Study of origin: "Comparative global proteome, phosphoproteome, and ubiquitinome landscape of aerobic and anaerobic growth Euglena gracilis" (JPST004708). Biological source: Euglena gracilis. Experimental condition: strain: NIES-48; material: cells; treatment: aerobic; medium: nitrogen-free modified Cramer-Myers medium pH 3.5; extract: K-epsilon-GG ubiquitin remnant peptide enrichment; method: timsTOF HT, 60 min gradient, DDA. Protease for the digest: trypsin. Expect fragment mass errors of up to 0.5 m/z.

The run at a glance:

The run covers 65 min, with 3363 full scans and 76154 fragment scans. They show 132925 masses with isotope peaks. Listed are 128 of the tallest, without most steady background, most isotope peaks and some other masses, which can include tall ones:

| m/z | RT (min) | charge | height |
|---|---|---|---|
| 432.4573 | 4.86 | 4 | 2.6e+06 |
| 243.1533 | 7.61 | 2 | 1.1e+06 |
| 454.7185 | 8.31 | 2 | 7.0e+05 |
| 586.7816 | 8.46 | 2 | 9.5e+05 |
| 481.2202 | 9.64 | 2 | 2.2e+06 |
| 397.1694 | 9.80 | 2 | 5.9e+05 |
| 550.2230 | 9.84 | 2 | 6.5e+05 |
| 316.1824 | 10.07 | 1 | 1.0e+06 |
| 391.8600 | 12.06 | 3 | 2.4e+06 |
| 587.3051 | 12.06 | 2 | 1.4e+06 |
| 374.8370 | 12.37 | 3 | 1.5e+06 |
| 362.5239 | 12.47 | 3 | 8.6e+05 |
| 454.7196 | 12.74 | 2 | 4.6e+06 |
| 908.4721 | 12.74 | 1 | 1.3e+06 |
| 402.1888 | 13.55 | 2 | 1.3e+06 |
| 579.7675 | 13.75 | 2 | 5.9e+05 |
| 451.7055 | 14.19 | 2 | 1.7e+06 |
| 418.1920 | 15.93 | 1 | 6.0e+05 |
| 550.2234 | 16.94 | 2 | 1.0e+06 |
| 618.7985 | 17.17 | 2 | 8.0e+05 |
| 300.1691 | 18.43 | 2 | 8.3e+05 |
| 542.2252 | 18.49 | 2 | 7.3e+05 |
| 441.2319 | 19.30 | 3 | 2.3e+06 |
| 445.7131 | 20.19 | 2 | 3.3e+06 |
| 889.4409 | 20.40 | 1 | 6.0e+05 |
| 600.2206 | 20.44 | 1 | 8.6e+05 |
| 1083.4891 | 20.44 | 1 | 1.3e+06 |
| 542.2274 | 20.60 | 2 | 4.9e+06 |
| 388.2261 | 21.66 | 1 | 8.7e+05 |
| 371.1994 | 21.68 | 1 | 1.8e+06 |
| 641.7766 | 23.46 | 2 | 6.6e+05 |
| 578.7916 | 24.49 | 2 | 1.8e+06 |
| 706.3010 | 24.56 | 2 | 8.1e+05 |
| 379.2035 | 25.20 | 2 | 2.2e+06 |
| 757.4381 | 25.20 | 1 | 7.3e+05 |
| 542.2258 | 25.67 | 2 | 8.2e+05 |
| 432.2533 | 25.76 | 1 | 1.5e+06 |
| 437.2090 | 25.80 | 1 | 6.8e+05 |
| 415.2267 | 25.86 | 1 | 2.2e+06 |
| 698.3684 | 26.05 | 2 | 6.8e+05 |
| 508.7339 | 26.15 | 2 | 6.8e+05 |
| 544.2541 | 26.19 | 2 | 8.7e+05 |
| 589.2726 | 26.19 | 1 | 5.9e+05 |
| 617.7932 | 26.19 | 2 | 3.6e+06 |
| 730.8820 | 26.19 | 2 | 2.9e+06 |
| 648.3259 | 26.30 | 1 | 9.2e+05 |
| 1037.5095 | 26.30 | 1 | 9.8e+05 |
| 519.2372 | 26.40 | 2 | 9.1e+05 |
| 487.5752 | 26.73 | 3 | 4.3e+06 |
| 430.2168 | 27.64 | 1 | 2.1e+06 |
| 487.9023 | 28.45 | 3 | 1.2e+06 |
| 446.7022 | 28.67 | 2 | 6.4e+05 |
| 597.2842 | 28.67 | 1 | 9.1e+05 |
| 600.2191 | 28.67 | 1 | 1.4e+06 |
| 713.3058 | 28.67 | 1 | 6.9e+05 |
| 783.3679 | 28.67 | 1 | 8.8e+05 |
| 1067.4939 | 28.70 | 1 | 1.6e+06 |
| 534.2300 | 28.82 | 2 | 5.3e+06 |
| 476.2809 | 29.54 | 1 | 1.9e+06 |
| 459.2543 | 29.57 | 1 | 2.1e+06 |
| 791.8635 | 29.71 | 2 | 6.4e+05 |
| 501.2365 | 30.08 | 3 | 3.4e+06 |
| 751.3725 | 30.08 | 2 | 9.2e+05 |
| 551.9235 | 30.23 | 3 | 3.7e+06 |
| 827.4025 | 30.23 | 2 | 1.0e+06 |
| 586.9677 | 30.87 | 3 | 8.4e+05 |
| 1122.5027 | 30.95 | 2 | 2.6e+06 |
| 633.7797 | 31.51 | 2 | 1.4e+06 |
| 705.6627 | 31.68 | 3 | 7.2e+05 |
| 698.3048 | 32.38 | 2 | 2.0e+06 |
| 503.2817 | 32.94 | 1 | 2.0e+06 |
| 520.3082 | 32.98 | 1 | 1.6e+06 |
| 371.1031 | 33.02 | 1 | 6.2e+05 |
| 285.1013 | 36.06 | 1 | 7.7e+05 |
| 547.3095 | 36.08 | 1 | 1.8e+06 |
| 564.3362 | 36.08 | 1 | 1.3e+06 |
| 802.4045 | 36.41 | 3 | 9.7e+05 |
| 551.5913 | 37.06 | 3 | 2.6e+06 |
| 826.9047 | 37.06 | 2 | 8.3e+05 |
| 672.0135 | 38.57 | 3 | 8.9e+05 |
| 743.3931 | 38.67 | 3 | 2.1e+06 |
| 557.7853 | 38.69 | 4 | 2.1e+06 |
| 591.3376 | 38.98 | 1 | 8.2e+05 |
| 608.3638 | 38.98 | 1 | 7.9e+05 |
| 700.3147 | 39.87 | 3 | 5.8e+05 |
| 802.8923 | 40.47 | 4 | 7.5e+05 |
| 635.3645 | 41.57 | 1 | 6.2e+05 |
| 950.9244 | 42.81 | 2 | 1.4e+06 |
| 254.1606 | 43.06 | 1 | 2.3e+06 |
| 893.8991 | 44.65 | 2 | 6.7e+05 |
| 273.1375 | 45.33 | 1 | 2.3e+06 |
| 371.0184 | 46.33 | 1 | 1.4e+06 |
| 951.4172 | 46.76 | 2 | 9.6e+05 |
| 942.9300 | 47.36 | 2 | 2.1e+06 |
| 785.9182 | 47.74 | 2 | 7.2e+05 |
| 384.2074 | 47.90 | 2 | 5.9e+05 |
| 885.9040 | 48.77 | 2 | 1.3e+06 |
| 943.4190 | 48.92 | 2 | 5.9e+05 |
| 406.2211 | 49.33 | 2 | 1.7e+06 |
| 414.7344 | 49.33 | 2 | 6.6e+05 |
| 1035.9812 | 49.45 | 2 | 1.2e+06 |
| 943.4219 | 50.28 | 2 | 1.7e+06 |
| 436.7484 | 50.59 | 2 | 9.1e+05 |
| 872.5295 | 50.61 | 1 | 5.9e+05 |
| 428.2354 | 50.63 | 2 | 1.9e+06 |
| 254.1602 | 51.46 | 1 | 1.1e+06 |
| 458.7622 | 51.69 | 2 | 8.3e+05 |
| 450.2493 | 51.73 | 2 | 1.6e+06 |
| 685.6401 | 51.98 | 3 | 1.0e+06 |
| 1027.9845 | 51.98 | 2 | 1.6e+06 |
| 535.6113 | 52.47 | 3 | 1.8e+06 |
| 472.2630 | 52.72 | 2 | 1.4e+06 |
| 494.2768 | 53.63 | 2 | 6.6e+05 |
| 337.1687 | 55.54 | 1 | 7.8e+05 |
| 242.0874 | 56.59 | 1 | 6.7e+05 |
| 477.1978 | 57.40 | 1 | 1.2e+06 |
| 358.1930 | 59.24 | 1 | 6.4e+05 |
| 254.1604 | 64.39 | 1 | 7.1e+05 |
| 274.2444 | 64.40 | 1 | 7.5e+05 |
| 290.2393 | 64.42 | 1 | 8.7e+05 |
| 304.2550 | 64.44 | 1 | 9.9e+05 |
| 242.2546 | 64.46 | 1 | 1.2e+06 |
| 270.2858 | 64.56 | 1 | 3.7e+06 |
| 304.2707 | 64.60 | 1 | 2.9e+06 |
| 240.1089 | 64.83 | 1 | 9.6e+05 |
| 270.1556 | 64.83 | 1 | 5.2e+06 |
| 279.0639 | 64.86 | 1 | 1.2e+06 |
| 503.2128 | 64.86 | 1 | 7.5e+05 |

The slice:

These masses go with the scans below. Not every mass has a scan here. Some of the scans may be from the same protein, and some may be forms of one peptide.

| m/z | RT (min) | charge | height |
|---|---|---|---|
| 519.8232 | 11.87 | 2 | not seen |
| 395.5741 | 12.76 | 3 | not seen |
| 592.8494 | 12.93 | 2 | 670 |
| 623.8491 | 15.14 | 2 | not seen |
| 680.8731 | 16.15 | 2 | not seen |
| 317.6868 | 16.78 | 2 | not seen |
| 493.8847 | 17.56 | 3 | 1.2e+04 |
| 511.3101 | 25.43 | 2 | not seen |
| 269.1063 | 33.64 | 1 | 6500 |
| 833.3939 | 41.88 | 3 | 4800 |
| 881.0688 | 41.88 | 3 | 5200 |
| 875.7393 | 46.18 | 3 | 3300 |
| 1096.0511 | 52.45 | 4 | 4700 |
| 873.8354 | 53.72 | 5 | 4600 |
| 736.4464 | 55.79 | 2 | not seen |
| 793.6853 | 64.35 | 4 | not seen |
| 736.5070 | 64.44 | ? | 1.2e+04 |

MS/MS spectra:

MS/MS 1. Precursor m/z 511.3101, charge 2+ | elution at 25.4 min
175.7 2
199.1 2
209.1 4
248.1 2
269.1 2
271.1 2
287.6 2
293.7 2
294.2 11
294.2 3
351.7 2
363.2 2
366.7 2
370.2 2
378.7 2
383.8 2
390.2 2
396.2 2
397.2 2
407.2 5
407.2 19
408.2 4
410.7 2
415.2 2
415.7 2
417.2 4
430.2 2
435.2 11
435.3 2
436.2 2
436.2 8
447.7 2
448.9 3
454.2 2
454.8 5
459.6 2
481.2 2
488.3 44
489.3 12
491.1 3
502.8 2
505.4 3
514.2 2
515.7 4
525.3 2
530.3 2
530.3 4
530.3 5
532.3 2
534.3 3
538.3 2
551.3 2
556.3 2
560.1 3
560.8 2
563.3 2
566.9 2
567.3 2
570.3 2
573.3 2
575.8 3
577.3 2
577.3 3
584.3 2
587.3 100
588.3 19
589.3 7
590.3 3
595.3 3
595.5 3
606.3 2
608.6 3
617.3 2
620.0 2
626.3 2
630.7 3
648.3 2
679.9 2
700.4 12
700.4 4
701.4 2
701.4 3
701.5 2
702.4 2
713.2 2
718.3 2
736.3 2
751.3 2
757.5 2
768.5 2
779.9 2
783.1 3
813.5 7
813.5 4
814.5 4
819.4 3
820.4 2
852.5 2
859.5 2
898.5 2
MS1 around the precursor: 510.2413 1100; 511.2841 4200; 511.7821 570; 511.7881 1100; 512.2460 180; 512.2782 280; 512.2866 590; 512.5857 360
Matches:
* (pyro)-QPLIVK(gg)AR	0.90
From: a variant or close relative of 60S large subunit ribosomal protein uL15 variant 1 (A0A7L5NXZ9, Euglena gracilis)
Labelled peaks: 488.3 y3+ | 587.3 y4+ | 700.4 y5+ | 813.5 y6+ | 209.1 b2+ | 435.2 b4+ | 534.3 b5+ | 417.2 b4-H2O+ | 294.2 a3+ | 407.2 y6++ or a4+ | 489.3 y3+ isotope | 588.3 y4+ isotope

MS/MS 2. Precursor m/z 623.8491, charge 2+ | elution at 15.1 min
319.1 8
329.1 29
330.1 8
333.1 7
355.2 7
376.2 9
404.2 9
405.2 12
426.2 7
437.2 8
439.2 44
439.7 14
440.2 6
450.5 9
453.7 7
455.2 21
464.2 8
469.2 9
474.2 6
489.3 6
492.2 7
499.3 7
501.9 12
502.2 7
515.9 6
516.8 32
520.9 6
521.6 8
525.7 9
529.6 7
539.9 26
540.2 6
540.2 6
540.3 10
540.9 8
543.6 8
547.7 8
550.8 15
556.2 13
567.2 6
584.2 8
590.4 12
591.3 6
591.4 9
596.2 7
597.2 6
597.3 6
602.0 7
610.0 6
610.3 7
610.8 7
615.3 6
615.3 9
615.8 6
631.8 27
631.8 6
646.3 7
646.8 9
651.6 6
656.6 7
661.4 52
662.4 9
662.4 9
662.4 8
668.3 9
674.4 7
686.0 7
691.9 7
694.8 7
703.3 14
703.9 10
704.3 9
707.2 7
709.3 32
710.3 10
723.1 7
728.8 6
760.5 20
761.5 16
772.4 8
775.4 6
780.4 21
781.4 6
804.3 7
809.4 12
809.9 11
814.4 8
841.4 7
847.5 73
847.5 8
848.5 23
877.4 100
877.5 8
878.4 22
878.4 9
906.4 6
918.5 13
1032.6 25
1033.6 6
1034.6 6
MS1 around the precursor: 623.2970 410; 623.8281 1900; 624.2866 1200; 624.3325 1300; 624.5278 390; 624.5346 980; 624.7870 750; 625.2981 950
Matches:
* DVNASVATIKTK	0.99
From: Tubulin alpha chain (TUBA, P33625, Euglena gracilis)
Labelled peaks: 376.2 y3+ | 489.3 y4+ | 590.4 y5+ | 661.4 y6+ | 760.5 y7+ | 847.5 y8+ | 918.5 y9+ | 1032.6 y10+ | 516.8 y10++ | 329.1 b3+ | 469.2 b5-H2O+ | 591.3 y5+ isotope | 662.4 y6+ isotope | 1033.6 y10+ isotope

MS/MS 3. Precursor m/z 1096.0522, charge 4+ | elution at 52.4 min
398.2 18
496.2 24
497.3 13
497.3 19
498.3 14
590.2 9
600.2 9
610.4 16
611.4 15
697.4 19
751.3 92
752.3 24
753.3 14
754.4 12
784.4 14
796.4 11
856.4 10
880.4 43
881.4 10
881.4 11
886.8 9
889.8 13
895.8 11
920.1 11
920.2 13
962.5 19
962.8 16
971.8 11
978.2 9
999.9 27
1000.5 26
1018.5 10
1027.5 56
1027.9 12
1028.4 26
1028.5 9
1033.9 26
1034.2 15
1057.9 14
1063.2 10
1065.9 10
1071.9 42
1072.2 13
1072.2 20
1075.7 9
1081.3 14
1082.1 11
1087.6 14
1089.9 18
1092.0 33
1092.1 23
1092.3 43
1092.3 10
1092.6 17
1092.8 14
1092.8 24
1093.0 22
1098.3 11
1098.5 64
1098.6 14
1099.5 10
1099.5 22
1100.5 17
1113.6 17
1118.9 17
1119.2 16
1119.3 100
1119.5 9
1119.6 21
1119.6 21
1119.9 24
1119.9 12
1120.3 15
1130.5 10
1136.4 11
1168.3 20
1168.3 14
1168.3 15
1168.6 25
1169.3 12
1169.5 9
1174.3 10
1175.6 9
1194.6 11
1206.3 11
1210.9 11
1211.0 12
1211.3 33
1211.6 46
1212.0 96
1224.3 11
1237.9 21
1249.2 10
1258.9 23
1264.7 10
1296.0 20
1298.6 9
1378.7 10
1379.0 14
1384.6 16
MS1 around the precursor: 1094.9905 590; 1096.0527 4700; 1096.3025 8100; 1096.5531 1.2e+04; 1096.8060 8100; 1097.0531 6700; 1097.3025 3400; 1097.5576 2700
Matches:
* IHFVLSSYAPIISAEKAYHEQLSVAEITNAAFEPASMM(ox)AK	0.50
* IHFVLSSYAPIISAEKAYHEQLSVAEITNAAFEPASM(ox)MAK	0.45
The fragments leave the site open.
From: Tubulin alpha chain (TUBA, P33625, Euglena gracilis)
Labelled peaks, taking the likeliest candidate: 496.2 y4+ | 751.3 y7+ | 880.4 y8+ | 1027.5 y9+ | 1098.5 y10+ | 1169.5 y11+ | 1384.6 y13+ | 1063.2 y20++ | 398.2 b3+ | 610.4 b5+ | 697.4 b6+ | 784.4 b7+ | 1018.5 b9+ | 1071.9 b29+++ | 1119.3 b31+++ | 1211.3 b33+++ | 1000.5 b9-H2O+ | 752.3 y7+ isotope | 881.4 y8+ isotope

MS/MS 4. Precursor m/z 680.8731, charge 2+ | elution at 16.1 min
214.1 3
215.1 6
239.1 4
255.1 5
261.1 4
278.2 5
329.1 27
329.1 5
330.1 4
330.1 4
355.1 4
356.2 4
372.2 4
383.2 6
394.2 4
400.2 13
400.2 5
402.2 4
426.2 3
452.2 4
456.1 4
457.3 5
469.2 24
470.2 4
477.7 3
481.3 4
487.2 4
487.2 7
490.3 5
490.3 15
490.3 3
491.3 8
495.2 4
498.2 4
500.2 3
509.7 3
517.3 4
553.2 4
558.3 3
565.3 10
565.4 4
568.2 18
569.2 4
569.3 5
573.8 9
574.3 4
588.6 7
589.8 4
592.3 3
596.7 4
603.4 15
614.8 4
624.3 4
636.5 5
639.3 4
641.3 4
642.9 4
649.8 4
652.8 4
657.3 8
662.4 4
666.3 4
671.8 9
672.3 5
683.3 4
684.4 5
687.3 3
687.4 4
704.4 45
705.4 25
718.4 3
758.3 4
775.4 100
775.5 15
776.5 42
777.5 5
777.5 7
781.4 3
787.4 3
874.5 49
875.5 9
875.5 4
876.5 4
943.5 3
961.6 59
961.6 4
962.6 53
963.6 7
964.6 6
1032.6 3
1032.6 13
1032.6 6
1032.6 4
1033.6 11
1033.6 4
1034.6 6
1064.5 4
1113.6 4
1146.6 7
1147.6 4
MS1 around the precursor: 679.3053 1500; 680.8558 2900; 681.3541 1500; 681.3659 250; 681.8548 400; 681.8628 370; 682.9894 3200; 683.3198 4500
Relative to scan 2, the neutral mass is about 114.05 Da heavier. Recurring here: that scan's b3+. Moved by the same mass: scan 2's y3+ to 490.3, y4+ to 603.4, y5+ to 704.4, y6+ to 775.4, y7+ to 874.5.
Matches:
* DVNASVATIK(gg)TK	0.65
* DVNASVATIKTK(gg)	0.35
The fragments leave the site open.
From: Tubulin alpha chain (TUBA, P33625, Euglena gracilis)
Labelled peaks, taking the likeliest candidate: 490.3 y3+ | 603.4 y4+ | 704.4 y5+ | 775.4 y6+ | 874.5 y7+ | 961.6 y8+ | 1032.6 y9+ | 1146.6 y10+ | 573.8 y10++ | 215.1 b2+ | 329.1 b3+ | 400.2 b4+ | 487.2 b5+ | 657.3 b7+ | 758.3 b8+ | 1113.6 b10+ | 687.4 y5-NH3+ | 943.5 y8-H2O+ | 383.2 b4-NH3+ | 469.2 b5-H2O+ | 568.2 b6-H2O+ | 639.3 b7-H2O+ | 372.2 a4+ | 671.8 parent-H2O++ | 705.4 y5+ isotope | 875.5 y7+ isotope | 1147.6 y10+ isotope

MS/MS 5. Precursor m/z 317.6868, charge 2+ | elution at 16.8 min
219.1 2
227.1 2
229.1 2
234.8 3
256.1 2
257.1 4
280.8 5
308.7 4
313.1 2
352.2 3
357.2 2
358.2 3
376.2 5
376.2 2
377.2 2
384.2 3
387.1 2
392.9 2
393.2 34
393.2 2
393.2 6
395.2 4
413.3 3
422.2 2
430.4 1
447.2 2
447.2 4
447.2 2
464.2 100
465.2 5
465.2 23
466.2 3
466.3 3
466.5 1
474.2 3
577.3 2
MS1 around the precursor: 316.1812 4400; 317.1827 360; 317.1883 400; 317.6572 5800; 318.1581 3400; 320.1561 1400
Matches: unknown

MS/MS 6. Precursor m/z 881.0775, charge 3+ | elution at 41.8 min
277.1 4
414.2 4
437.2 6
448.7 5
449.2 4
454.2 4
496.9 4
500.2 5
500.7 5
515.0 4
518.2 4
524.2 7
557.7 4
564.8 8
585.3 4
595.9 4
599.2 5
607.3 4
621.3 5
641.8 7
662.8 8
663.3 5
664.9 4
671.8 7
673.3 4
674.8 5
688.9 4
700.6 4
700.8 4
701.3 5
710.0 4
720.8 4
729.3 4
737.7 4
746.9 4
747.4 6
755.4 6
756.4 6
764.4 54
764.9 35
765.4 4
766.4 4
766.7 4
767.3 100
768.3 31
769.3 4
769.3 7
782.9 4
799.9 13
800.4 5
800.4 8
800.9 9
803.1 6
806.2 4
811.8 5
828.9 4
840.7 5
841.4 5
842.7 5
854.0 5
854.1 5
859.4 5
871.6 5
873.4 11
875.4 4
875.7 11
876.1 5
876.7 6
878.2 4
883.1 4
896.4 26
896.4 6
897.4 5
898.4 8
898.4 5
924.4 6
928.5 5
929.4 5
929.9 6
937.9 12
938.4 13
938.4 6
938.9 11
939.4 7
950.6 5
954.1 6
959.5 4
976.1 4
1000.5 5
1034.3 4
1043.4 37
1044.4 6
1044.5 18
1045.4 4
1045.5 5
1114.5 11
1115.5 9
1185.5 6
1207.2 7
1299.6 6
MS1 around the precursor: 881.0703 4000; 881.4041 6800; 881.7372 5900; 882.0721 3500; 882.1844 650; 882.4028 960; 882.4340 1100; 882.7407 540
Matches:
* AYHEQLSVAEITNAAFEPASM(ox)M(ox)AK	0.99
From: Tubulin alpha chain (TUBA, P33625, Euglena gracilis)
Labelled peaks: 599.2 y5+ | 767.3 y7+ | 896.4 y8+ | 1043.4 y9+ | 1114.5 y10+ | 1185.5 y11+ | 1299.6 y12+ | 928.5 b8+ | 564.8 b10++ | 764.4 b14++ | 799.9 b15++ | 873.4 b16++ | 938.4 b17++ | 898.4 y17-NH3++ or y17-H2O++ | 768.3 y7+ isotope | 1044.4 y9+ isotope | 1115.5 y10+ isotope

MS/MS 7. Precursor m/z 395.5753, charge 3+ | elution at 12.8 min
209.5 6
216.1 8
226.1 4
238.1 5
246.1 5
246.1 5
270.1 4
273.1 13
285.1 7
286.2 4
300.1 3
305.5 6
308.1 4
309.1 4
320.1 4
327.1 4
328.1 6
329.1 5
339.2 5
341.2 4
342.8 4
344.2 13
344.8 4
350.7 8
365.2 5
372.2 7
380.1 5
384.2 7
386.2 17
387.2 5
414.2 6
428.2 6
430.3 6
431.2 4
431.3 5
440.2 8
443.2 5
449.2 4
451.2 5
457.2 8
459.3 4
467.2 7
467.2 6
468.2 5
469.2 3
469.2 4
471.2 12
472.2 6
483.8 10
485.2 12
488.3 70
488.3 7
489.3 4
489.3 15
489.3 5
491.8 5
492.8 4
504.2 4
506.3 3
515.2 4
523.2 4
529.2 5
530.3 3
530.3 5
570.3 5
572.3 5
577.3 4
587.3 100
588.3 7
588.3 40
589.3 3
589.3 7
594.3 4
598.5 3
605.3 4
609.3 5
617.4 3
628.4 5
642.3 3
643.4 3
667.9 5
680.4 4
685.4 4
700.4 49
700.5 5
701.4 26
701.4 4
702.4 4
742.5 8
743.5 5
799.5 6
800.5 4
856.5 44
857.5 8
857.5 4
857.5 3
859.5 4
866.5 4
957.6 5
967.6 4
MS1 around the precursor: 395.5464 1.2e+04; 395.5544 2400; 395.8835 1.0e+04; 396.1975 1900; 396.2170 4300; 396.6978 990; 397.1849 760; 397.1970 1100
Matches:
* LSQGVIVK(gg)AR	0.99
From: 60S large subunit ribosomal protein uL15 variant 1 (A0A7L5NXZ9, Euglena gracilis)
Labelled peaks: 246.1 y2+ | 488.3 y3+ | 587.3 y4+ | 700.4 y5+ | 799.5 y6+ | 856.5 y7+ | 386.2 b4+ | 485.2 b5+ | 471.2 y3-NH3+ | 483.8 y8-H2O++ | 387.2 b4+ isotope | 588.3 y4+ isotope | 800.5 y6+ isotope | 857.5 y7+ isotope

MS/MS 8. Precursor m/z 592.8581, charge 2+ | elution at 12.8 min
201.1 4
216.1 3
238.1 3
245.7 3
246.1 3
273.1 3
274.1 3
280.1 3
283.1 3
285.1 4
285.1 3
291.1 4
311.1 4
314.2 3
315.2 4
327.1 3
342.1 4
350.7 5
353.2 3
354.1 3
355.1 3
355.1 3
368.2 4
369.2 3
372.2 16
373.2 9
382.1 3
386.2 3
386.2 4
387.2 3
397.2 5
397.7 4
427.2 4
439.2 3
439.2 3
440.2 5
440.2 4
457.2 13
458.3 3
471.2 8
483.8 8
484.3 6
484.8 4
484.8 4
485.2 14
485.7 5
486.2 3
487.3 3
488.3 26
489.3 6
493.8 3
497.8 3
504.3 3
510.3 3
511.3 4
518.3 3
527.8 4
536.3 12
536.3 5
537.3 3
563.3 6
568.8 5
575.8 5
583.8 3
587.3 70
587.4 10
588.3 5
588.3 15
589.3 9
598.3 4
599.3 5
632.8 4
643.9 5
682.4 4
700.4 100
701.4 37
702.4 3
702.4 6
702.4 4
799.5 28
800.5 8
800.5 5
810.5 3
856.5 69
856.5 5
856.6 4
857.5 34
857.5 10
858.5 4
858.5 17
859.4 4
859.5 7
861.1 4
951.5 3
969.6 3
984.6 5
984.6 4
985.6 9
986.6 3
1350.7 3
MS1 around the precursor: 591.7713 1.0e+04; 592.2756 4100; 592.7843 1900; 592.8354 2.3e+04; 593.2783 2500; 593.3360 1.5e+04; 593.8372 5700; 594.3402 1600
The same neutral mass as scan 7, at another charge and at about the same time. Shared peaks include scan 7's b4+, b5+, y2+, y3+, y4+, y5+, y6+ and y7+.
Matches:
* LSQGVIVK(gg)AR	0.99
From: 60S large subunit ribosomal protein uL15 variant 1 (A0A7L5NXZ9, Euglena gracilis)
Labelled peaks: 246.1 y2+ | 488.3 y3+ | 587.3 y4+ | 700.4 y5+ | 799.5 y6+ | 856.5 y7+ | 984.6 y8+ | 536.3 y9++ | 201.1 b2+ | 386.2 b4+ | 485.2 b5+ | 598.3 b6+ | 471.2 y3-NH3+ | 682.4 y5-H2O+ | 311.1 b3-H2O+ | 368.2 b4-H2O+ | 457.2 a5+ | 489.3 y3+ isotope | 701.4 y5+ isotope | 800.5 y6+ isotope

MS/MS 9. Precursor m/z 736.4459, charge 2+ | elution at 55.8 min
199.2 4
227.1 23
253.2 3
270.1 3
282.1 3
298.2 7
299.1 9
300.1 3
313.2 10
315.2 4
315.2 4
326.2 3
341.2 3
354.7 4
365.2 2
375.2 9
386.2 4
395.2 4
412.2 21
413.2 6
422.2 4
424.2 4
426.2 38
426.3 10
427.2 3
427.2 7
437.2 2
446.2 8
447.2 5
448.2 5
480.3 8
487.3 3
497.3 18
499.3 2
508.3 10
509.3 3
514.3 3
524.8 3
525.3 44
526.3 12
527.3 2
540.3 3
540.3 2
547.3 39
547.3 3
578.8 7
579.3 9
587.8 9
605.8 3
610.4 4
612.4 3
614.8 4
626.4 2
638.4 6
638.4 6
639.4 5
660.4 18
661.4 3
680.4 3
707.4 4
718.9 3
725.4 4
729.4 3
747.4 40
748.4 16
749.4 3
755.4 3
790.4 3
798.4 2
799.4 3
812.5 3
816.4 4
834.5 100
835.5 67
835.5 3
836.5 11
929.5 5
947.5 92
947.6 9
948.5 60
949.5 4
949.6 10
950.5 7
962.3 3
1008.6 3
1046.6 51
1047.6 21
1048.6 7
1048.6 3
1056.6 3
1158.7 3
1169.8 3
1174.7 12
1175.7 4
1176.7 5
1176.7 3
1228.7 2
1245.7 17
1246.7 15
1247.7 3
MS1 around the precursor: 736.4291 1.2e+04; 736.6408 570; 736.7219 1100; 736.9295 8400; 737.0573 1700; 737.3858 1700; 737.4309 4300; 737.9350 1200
Matches:
* LIAQVISSLTASLR	0.99
From: Tubulin alpha chain (TUBA, P33625, Euglena gracilis)
Labelled peaks: 375.2 y3+ | 446.2 y4+ | 547.3 y5+ | 660.4 y6+ | 747.4 y7+ | 834.5 y8+ | 947.5 y9+ | 1046.6 y10+ | 1174.7 y11+ | 587.8 y11++ | 1245.7 y12+ | 227.1 b2+ | 298.2 b3+ | 426.2 b4+ | 525.3 b5+ | 638.4 b6+ | 725.4 b7+ | 812.5 b8+ | 729.4 y7-H2O+ | 816.4 y8-H2O+ | 929.5 y9-H2O+ | 1228.7 y12-NH3+ | 508.3 b5-NH3+ | 707.4 b7-H2O+ | 1008.6 b10-H2O+ | 199.2 a2+ | 497.3 a5+ | 610.4 a6+ | 509.3 b5-NH3+ isotope | 526.3 b5+ isotope | 661.4 y6+ isotope | 748.4 y7+ isotope | 835.5 y8+ isotope | 1047.6 y10+ isotope | 1175.7 y11+ isotope | 1246.7 y12+ isotope

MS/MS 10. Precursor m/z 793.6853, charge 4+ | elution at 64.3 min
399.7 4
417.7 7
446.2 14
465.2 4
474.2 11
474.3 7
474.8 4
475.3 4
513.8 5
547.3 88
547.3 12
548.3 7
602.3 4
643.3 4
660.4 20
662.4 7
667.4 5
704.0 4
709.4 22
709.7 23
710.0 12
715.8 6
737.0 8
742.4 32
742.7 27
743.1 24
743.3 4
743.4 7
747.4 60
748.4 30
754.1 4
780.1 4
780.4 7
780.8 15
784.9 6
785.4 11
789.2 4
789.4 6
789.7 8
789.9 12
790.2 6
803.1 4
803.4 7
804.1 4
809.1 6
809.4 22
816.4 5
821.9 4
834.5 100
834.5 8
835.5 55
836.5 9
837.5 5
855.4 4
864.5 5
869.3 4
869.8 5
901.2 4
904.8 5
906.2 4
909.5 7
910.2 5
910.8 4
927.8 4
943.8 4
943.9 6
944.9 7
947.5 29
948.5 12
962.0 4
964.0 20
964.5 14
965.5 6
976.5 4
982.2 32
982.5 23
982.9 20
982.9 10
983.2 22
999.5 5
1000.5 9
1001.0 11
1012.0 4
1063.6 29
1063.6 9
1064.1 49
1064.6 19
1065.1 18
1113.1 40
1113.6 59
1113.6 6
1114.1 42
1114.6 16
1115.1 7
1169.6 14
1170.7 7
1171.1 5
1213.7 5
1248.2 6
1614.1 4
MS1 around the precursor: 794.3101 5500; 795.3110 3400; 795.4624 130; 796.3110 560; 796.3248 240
Compared with scan 9, the neutral mass is about 1699.83 Da heavier. Recurring here: that scan's y4+, y5+, y6+, y7+, y8+ and y9+.
Matches:
* NLDIERPTYTNLNRLIAQVISSLTASLR	0.99
From: Tubulin alpha chain (TUBA, P33625, Euglena gracilis)
Labelled peaks: 446.2 y4+ | 547.3 y5+ | 660.4 y6+ | 747.4 y7+ | 834.5 y8+ | 417.7 y8++ | 947.5 y9+ | 474.2 y9++ | 982.2 y26+++ | 602.3 b10++ | 715.8 b12++ | 964.0 b16++ | 999.5 b17++ | 1064.1 b18++ | 709.7 b18+++ | 1113.6 b19++ | 742.4 b19+++ | 1169.6 b20++ | 809.4 b21+++ | 816.4 y8-H2O+ | 748.4 y7+ isotope | 948.5 y9+ isotope

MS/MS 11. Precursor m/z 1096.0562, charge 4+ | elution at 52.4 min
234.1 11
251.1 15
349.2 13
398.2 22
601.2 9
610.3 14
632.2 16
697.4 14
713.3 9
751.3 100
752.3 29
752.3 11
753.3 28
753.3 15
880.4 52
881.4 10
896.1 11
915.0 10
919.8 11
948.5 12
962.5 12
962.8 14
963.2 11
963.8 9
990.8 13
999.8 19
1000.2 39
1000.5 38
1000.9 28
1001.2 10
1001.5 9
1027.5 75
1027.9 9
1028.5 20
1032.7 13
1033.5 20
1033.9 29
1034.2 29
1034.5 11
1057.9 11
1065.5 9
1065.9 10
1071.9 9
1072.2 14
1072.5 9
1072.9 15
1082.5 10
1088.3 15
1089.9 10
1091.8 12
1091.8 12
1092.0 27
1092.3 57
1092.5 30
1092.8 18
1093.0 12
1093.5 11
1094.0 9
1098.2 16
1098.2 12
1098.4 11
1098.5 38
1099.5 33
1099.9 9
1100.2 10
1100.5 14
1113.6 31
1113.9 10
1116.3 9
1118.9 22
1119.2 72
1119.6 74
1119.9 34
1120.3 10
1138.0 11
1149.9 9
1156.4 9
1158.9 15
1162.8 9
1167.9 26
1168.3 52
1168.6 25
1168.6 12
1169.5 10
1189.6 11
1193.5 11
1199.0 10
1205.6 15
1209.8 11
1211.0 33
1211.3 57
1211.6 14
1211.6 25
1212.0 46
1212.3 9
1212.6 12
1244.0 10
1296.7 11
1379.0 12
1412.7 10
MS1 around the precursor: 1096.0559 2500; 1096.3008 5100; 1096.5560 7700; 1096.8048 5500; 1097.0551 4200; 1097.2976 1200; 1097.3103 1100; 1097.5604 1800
Matches:
* IHFVLSSYAPIISAEKAYHEQLSVAEITNAAFEPASM(ox)MAK	0.70
* IHFVLSSYAPIISAEKAYHEQLSVAEITNAAFEPASMM(ox)AK	0.20
The fragments leave the site open.
From: Tubulin alpha chain (TUBA, P33625, Euglena gracilis)
Labelled peaks, taking the likeliest candidate: 349.2 y3+ | 751.3 y7+ | 880.4 y8+ | 1027.5 y9+ | 1098.5 y10+ | 251.1 b2+ | 398.2 b3+ | 610.3 b5+ | 697.4 b6+ | 1000.2 b27+++ | 1119.2 b31+++ | 1168.3 b32+++ | 1211.3 b33+++ | 1091.8 parent-H2O++++ | 752.3 y7+ isotope | 881.4 y8+ isotope | 1099.5 y10+ isotope

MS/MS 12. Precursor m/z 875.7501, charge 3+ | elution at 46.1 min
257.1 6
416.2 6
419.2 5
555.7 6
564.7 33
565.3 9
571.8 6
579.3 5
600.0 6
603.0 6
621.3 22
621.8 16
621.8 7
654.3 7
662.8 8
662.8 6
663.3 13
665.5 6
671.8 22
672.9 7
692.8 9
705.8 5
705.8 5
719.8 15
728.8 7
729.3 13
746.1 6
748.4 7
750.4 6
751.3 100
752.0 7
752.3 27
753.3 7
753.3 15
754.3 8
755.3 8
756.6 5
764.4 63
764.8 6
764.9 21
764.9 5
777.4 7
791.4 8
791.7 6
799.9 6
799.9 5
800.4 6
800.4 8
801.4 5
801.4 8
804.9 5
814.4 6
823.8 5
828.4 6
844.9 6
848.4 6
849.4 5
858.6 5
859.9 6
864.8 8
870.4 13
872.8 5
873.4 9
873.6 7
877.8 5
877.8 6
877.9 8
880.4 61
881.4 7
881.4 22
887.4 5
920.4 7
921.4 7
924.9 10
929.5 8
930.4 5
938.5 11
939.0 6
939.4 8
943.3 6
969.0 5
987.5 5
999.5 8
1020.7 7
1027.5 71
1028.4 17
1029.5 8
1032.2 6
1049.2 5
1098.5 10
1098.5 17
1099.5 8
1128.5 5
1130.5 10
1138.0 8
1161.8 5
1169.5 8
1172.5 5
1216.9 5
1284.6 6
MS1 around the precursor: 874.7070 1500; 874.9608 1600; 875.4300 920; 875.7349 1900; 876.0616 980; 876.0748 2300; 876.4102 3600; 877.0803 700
Matches:
* AYHEQLSVAEITNAAFEPASM(ox)MAK	0.45
* AYHEQLSVAEITNAAFEPASMM(ox)AK	0.45
The fragments leave the site open.
From: Tubulin alpha chain (TUBA, P33625, Euglena gracilis)
Labelled peaks, taking the likeliest candidate: 654.3 y6+ | 751.3 y7+ | 880.4 y8+ | 1027.5 y9+ | 1098.5 y10+ | 1169.5 y11+ | 692.8 y13++ | 999.5 b9+ | 1128.5 b10+ | 564.7 b10++ | 621.3 b11++ | 671.8 b12++ | 729.3 b13++ | 764.4 b14++ | 799.9 b15++ | 873.4 b16++ | 719.8 b13-H2O++ | 801.4 a7+ | 663.3 b12-NH3++ or b12-H2O++ | 791.4 b15-NH3++ or b15-H2O++ | 881.4 y8+ isotope | 1028.4 y9+ isotope | 1099.5 y10+ isotope

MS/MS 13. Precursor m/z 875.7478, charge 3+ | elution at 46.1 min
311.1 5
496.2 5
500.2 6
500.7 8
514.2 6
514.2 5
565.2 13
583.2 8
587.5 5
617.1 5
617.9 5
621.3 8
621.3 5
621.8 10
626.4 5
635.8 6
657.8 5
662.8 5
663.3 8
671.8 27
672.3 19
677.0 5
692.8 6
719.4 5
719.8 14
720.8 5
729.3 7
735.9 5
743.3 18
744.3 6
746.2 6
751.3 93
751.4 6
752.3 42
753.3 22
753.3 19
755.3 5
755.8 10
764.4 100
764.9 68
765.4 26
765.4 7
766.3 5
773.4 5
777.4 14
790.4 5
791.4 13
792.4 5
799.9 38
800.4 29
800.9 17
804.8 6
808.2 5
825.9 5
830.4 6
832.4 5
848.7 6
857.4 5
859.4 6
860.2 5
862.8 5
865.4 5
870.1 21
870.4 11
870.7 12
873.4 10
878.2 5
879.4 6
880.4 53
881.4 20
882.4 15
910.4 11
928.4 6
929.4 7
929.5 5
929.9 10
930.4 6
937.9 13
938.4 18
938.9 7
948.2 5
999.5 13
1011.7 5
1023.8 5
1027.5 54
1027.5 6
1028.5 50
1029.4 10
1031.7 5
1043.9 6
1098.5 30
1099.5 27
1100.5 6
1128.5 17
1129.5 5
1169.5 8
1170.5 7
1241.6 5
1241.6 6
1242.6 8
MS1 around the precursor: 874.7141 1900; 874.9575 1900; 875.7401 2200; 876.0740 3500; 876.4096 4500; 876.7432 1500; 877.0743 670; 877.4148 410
Against scan 6, this peptide measures about 15.99 Da lighter. Shared peaks include that scan's b8+, b14++, b15++, b16++ and b17++. Shifted by that mass: that scan's y5+ to 583.2, y7+ to 751.3, y8+ to 880.4, y9+ to 1027.5, y10+ to 1098.5.
Matches:
* AYHEQLSVAEITNAAFEPASM(ox)MAK	0.50
* AYHEQLSVAEITNAAFEPASMM(ox)AK	0.45
The fragments leave the site open.
From: Tubulin alpha chain (TUBA, P33625, Euglena gracilis)
Labelled peaks, taking the likeliest candidate: 496.2 y4+ | 583.2 y5+ | 751.3 y7+ | 880.4 y8+ | 1027.5 y9+ | 1098.5 y10+ | 1169.5 y11+ | 692.8 y13++ | 928.4 b8+ | 999.5 b9+ | 1128.5 b10+ | 1241.6 b11+ | 621.8 b11++ | 671.8 b12++ | 764.4 b14++ | 799.9 b15++ | 873.4 b16++ | 938.4 b17++ | 910.4 b8-H2O+ | 719.8 b13-H2O++ | 565.2 y5-H2O+ or b10++ | 755.8 b14-NH3++ or b14-H2O++ | 870.1 parent-H2O+++ | 881.4 y8+ isotope | 1129.5 b10+ isotope | 1170.5 y11+ isotope

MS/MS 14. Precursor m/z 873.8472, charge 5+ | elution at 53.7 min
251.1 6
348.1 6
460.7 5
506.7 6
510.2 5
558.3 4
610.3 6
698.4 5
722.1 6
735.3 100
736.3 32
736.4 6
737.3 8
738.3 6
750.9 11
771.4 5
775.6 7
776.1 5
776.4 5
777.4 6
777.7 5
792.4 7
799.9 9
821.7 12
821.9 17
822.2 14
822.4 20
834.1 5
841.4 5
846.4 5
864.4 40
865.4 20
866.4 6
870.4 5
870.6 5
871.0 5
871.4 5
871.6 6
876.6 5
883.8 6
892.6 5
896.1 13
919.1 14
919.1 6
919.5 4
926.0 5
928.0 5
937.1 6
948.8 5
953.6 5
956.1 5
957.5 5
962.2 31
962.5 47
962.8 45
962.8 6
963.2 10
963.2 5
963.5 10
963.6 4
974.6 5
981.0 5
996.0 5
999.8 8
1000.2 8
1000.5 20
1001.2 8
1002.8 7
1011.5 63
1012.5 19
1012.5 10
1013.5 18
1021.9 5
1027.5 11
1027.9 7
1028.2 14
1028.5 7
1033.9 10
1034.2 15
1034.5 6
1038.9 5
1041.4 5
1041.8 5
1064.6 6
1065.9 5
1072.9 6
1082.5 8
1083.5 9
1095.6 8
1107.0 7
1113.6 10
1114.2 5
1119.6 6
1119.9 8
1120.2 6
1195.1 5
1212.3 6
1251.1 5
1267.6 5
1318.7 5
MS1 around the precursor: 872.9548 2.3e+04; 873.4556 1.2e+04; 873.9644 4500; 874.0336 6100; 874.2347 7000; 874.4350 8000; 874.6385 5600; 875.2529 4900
Matches:
* IHFVLSSYAPIISAEKAYHEQLSVAEITNAAFEPASMMAK	0.90
From: Tubulin alpha chain (TUBA, P33625, Euglena gracilis)
Labelled peaks: 735.3 y7+ | 864.4 y8+ | 1011.5 y9+ | 1082.5 y10+ | 1267.6 y12+ | 251.1 b2+ | 610.3 b5+ | 750.9 b14++ | 962.5 b26+++ | 1033.9 b28+++ | 1095.6 b30+++ | 846.4 y8-H2O+ | 1000.5 b9-H2O+ | 1119.9 y21++ or b20-H2O++ | 736.3 y7+ isotope | 865.4 y8+ isotope | 1012.5 y9+ isotope

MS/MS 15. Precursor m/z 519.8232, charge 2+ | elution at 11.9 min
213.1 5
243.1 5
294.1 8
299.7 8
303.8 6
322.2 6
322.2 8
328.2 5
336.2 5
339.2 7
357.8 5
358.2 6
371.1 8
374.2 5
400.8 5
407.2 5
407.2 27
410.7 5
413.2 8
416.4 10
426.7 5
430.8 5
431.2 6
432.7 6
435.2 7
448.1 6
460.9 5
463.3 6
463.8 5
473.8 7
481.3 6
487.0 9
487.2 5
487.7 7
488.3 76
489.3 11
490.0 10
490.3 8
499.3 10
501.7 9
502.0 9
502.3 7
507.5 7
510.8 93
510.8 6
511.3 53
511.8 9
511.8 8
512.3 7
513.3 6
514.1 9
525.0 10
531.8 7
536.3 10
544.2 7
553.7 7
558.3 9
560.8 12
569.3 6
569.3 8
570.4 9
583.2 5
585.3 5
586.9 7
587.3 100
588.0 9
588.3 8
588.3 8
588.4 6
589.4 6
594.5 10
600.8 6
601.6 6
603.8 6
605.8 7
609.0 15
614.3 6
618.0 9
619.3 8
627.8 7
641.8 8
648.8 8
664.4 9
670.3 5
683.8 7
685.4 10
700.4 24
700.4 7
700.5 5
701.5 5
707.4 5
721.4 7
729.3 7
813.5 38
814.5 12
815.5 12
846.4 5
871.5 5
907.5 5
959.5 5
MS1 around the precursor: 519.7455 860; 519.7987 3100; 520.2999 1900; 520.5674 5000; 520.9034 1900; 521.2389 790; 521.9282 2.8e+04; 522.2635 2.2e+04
Relative to scan 1, this peptide measures about 17.03 Da heavier. The peaks in common include scan 1's y3+, y4+, y5+ and y6+.
Matches:
* QPLIVK(gg)AR	0.95
From: a variant or close relative of 60S large subunit ribosomal protein uL15 variant 1 (A0A7L5NXZ9, Euglena gracilis)
Labelled peaks: 488.3 y3+ | 587.3 y4+ | 294.1 y4++ | 700.4 y5+ | 813.5 y6+ | 407.2 y6++ | 339.2 b3+ | 322.2 b3-NH3+ | 435.2 b4-NH3+ | 510.8 parent-H2O++ | 489.3 y3+ isotope | 814.5 y6+ isotope

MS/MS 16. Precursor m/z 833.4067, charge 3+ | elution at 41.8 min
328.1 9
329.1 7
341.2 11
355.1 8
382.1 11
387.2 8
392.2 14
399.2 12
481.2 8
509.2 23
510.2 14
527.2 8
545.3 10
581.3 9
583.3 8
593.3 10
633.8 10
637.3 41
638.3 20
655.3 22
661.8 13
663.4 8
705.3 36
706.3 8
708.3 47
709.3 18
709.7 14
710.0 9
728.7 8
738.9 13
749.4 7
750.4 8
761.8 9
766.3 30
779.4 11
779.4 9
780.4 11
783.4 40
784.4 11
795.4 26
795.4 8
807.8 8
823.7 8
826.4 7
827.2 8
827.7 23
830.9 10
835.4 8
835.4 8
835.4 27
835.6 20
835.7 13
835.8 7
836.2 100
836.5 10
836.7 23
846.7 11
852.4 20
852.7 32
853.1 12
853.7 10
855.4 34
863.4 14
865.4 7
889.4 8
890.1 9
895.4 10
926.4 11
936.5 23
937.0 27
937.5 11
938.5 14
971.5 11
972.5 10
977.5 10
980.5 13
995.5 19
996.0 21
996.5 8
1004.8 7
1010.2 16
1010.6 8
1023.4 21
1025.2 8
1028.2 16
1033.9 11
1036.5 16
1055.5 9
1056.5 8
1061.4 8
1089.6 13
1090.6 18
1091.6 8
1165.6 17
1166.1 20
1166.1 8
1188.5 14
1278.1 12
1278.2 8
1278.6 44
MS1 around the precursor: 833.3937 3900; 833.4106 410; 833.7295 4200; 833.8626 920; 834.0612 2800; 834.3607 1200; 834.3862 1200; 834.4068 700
Matches:
* (pyro)-QLFHPEQLISGK(gg)EDAANNYAR	0.99
From: Tubulin alpha chain (TUBA, P33625, Euglena gracilis)
Labelled peaks: 637.3 y5+ | 708.3 y6+ | 779.4 y7+ | 1023.4 y9+ | 661.8 y11++ | 705.3 y12++ | 761.8 y13++ | 995.5 y17++ | 509.2 b4+ | 863.4 b7+ | 1089.6 b9+ | 835.4 a7+ | 827.7 parent-H2O+++ | 638.3 y5+ isotope | 709.3 y6+ isotope

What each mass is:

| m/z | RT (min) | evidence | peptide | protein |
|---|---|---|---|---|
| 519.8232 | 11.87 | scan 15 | QPLIVK(gg)AR | a variant or close relative of 60S large subunit ribosomal protein uL15 variant 1 (A0A7L5NXZ9) |
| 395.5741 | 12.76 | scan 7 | LSQGVIVK(gg)AR | 60S large subunit ribosomal protein uL15 variant 1 (A0A7L5NXZ9) |
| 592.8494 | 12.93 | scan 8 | LSQGVIVK(gg)AR | 60S large subunit ribosomal protein uL15 variant 1 (A0A7L5NXZ9) |
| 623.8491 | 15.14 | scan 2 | DVNASVATIKTK | TUBA |
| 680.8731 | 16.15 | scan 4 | DVNASVATIK(gg)TK (site uncertain) | TUBA |
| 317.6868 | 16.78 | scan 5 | unknown | - |
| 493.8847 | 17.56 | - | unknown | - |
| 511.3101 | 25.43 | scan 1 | (pyro)-QPLIVK(gg)AR | a variant or close relative of 60S large subunit ribosomal protein uL15 variant 1 (A0A7L5NXZ9) |
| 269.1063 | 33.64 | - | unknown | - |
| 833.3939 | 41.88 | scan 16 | (pyro)-QLFHPEQLISGK(gg)EDAANNYAR | TUBA |
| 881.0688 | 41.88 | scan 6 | AYHEQLSVAEITNAAFEPASM(ox)M(ox)AK | TUBA |
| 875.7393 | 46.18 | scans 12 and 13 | AYHEQLSVAEITNAAFEPASM(ox)MAK (site uncertain) | TUBA |
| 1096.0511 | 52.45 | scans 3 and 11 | IHFVLSSYAPIISAEKAYHEQLSVAEITNAAFEPASM(ox)MAK (site uncertain) | TUBA |
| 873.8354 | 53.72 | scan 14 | IHFVLSSYAPIISAEKAYHEQLSVAEITNAAFEPASMMAK | TUBA |
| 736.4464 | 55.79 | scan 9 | LIAQVISSLTASLR | TUBA |
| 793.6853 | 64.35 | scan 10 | NLDIERPTYTNLNRLIAQVISSLTASLR | TUBA |
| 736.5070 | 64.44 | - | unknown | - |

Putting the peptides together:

- Scans 1, 7, 8 and 15: 2 peptides of 60S large subunit ribosomal protein uL15 variant 1 (A0A7L5NXZ9, Euglena gracilis) or of its close relatives.
- Scans 2, 3, 4, 6, 9, 10, 11, 12, 13, 14 and 16: 6 peptides of Tubulin alpha chain (TUBA, P33625, Euglena gracilis). These scans cover residues 85-105, 216-243, 265-304 and 327-338 of its 451 residues.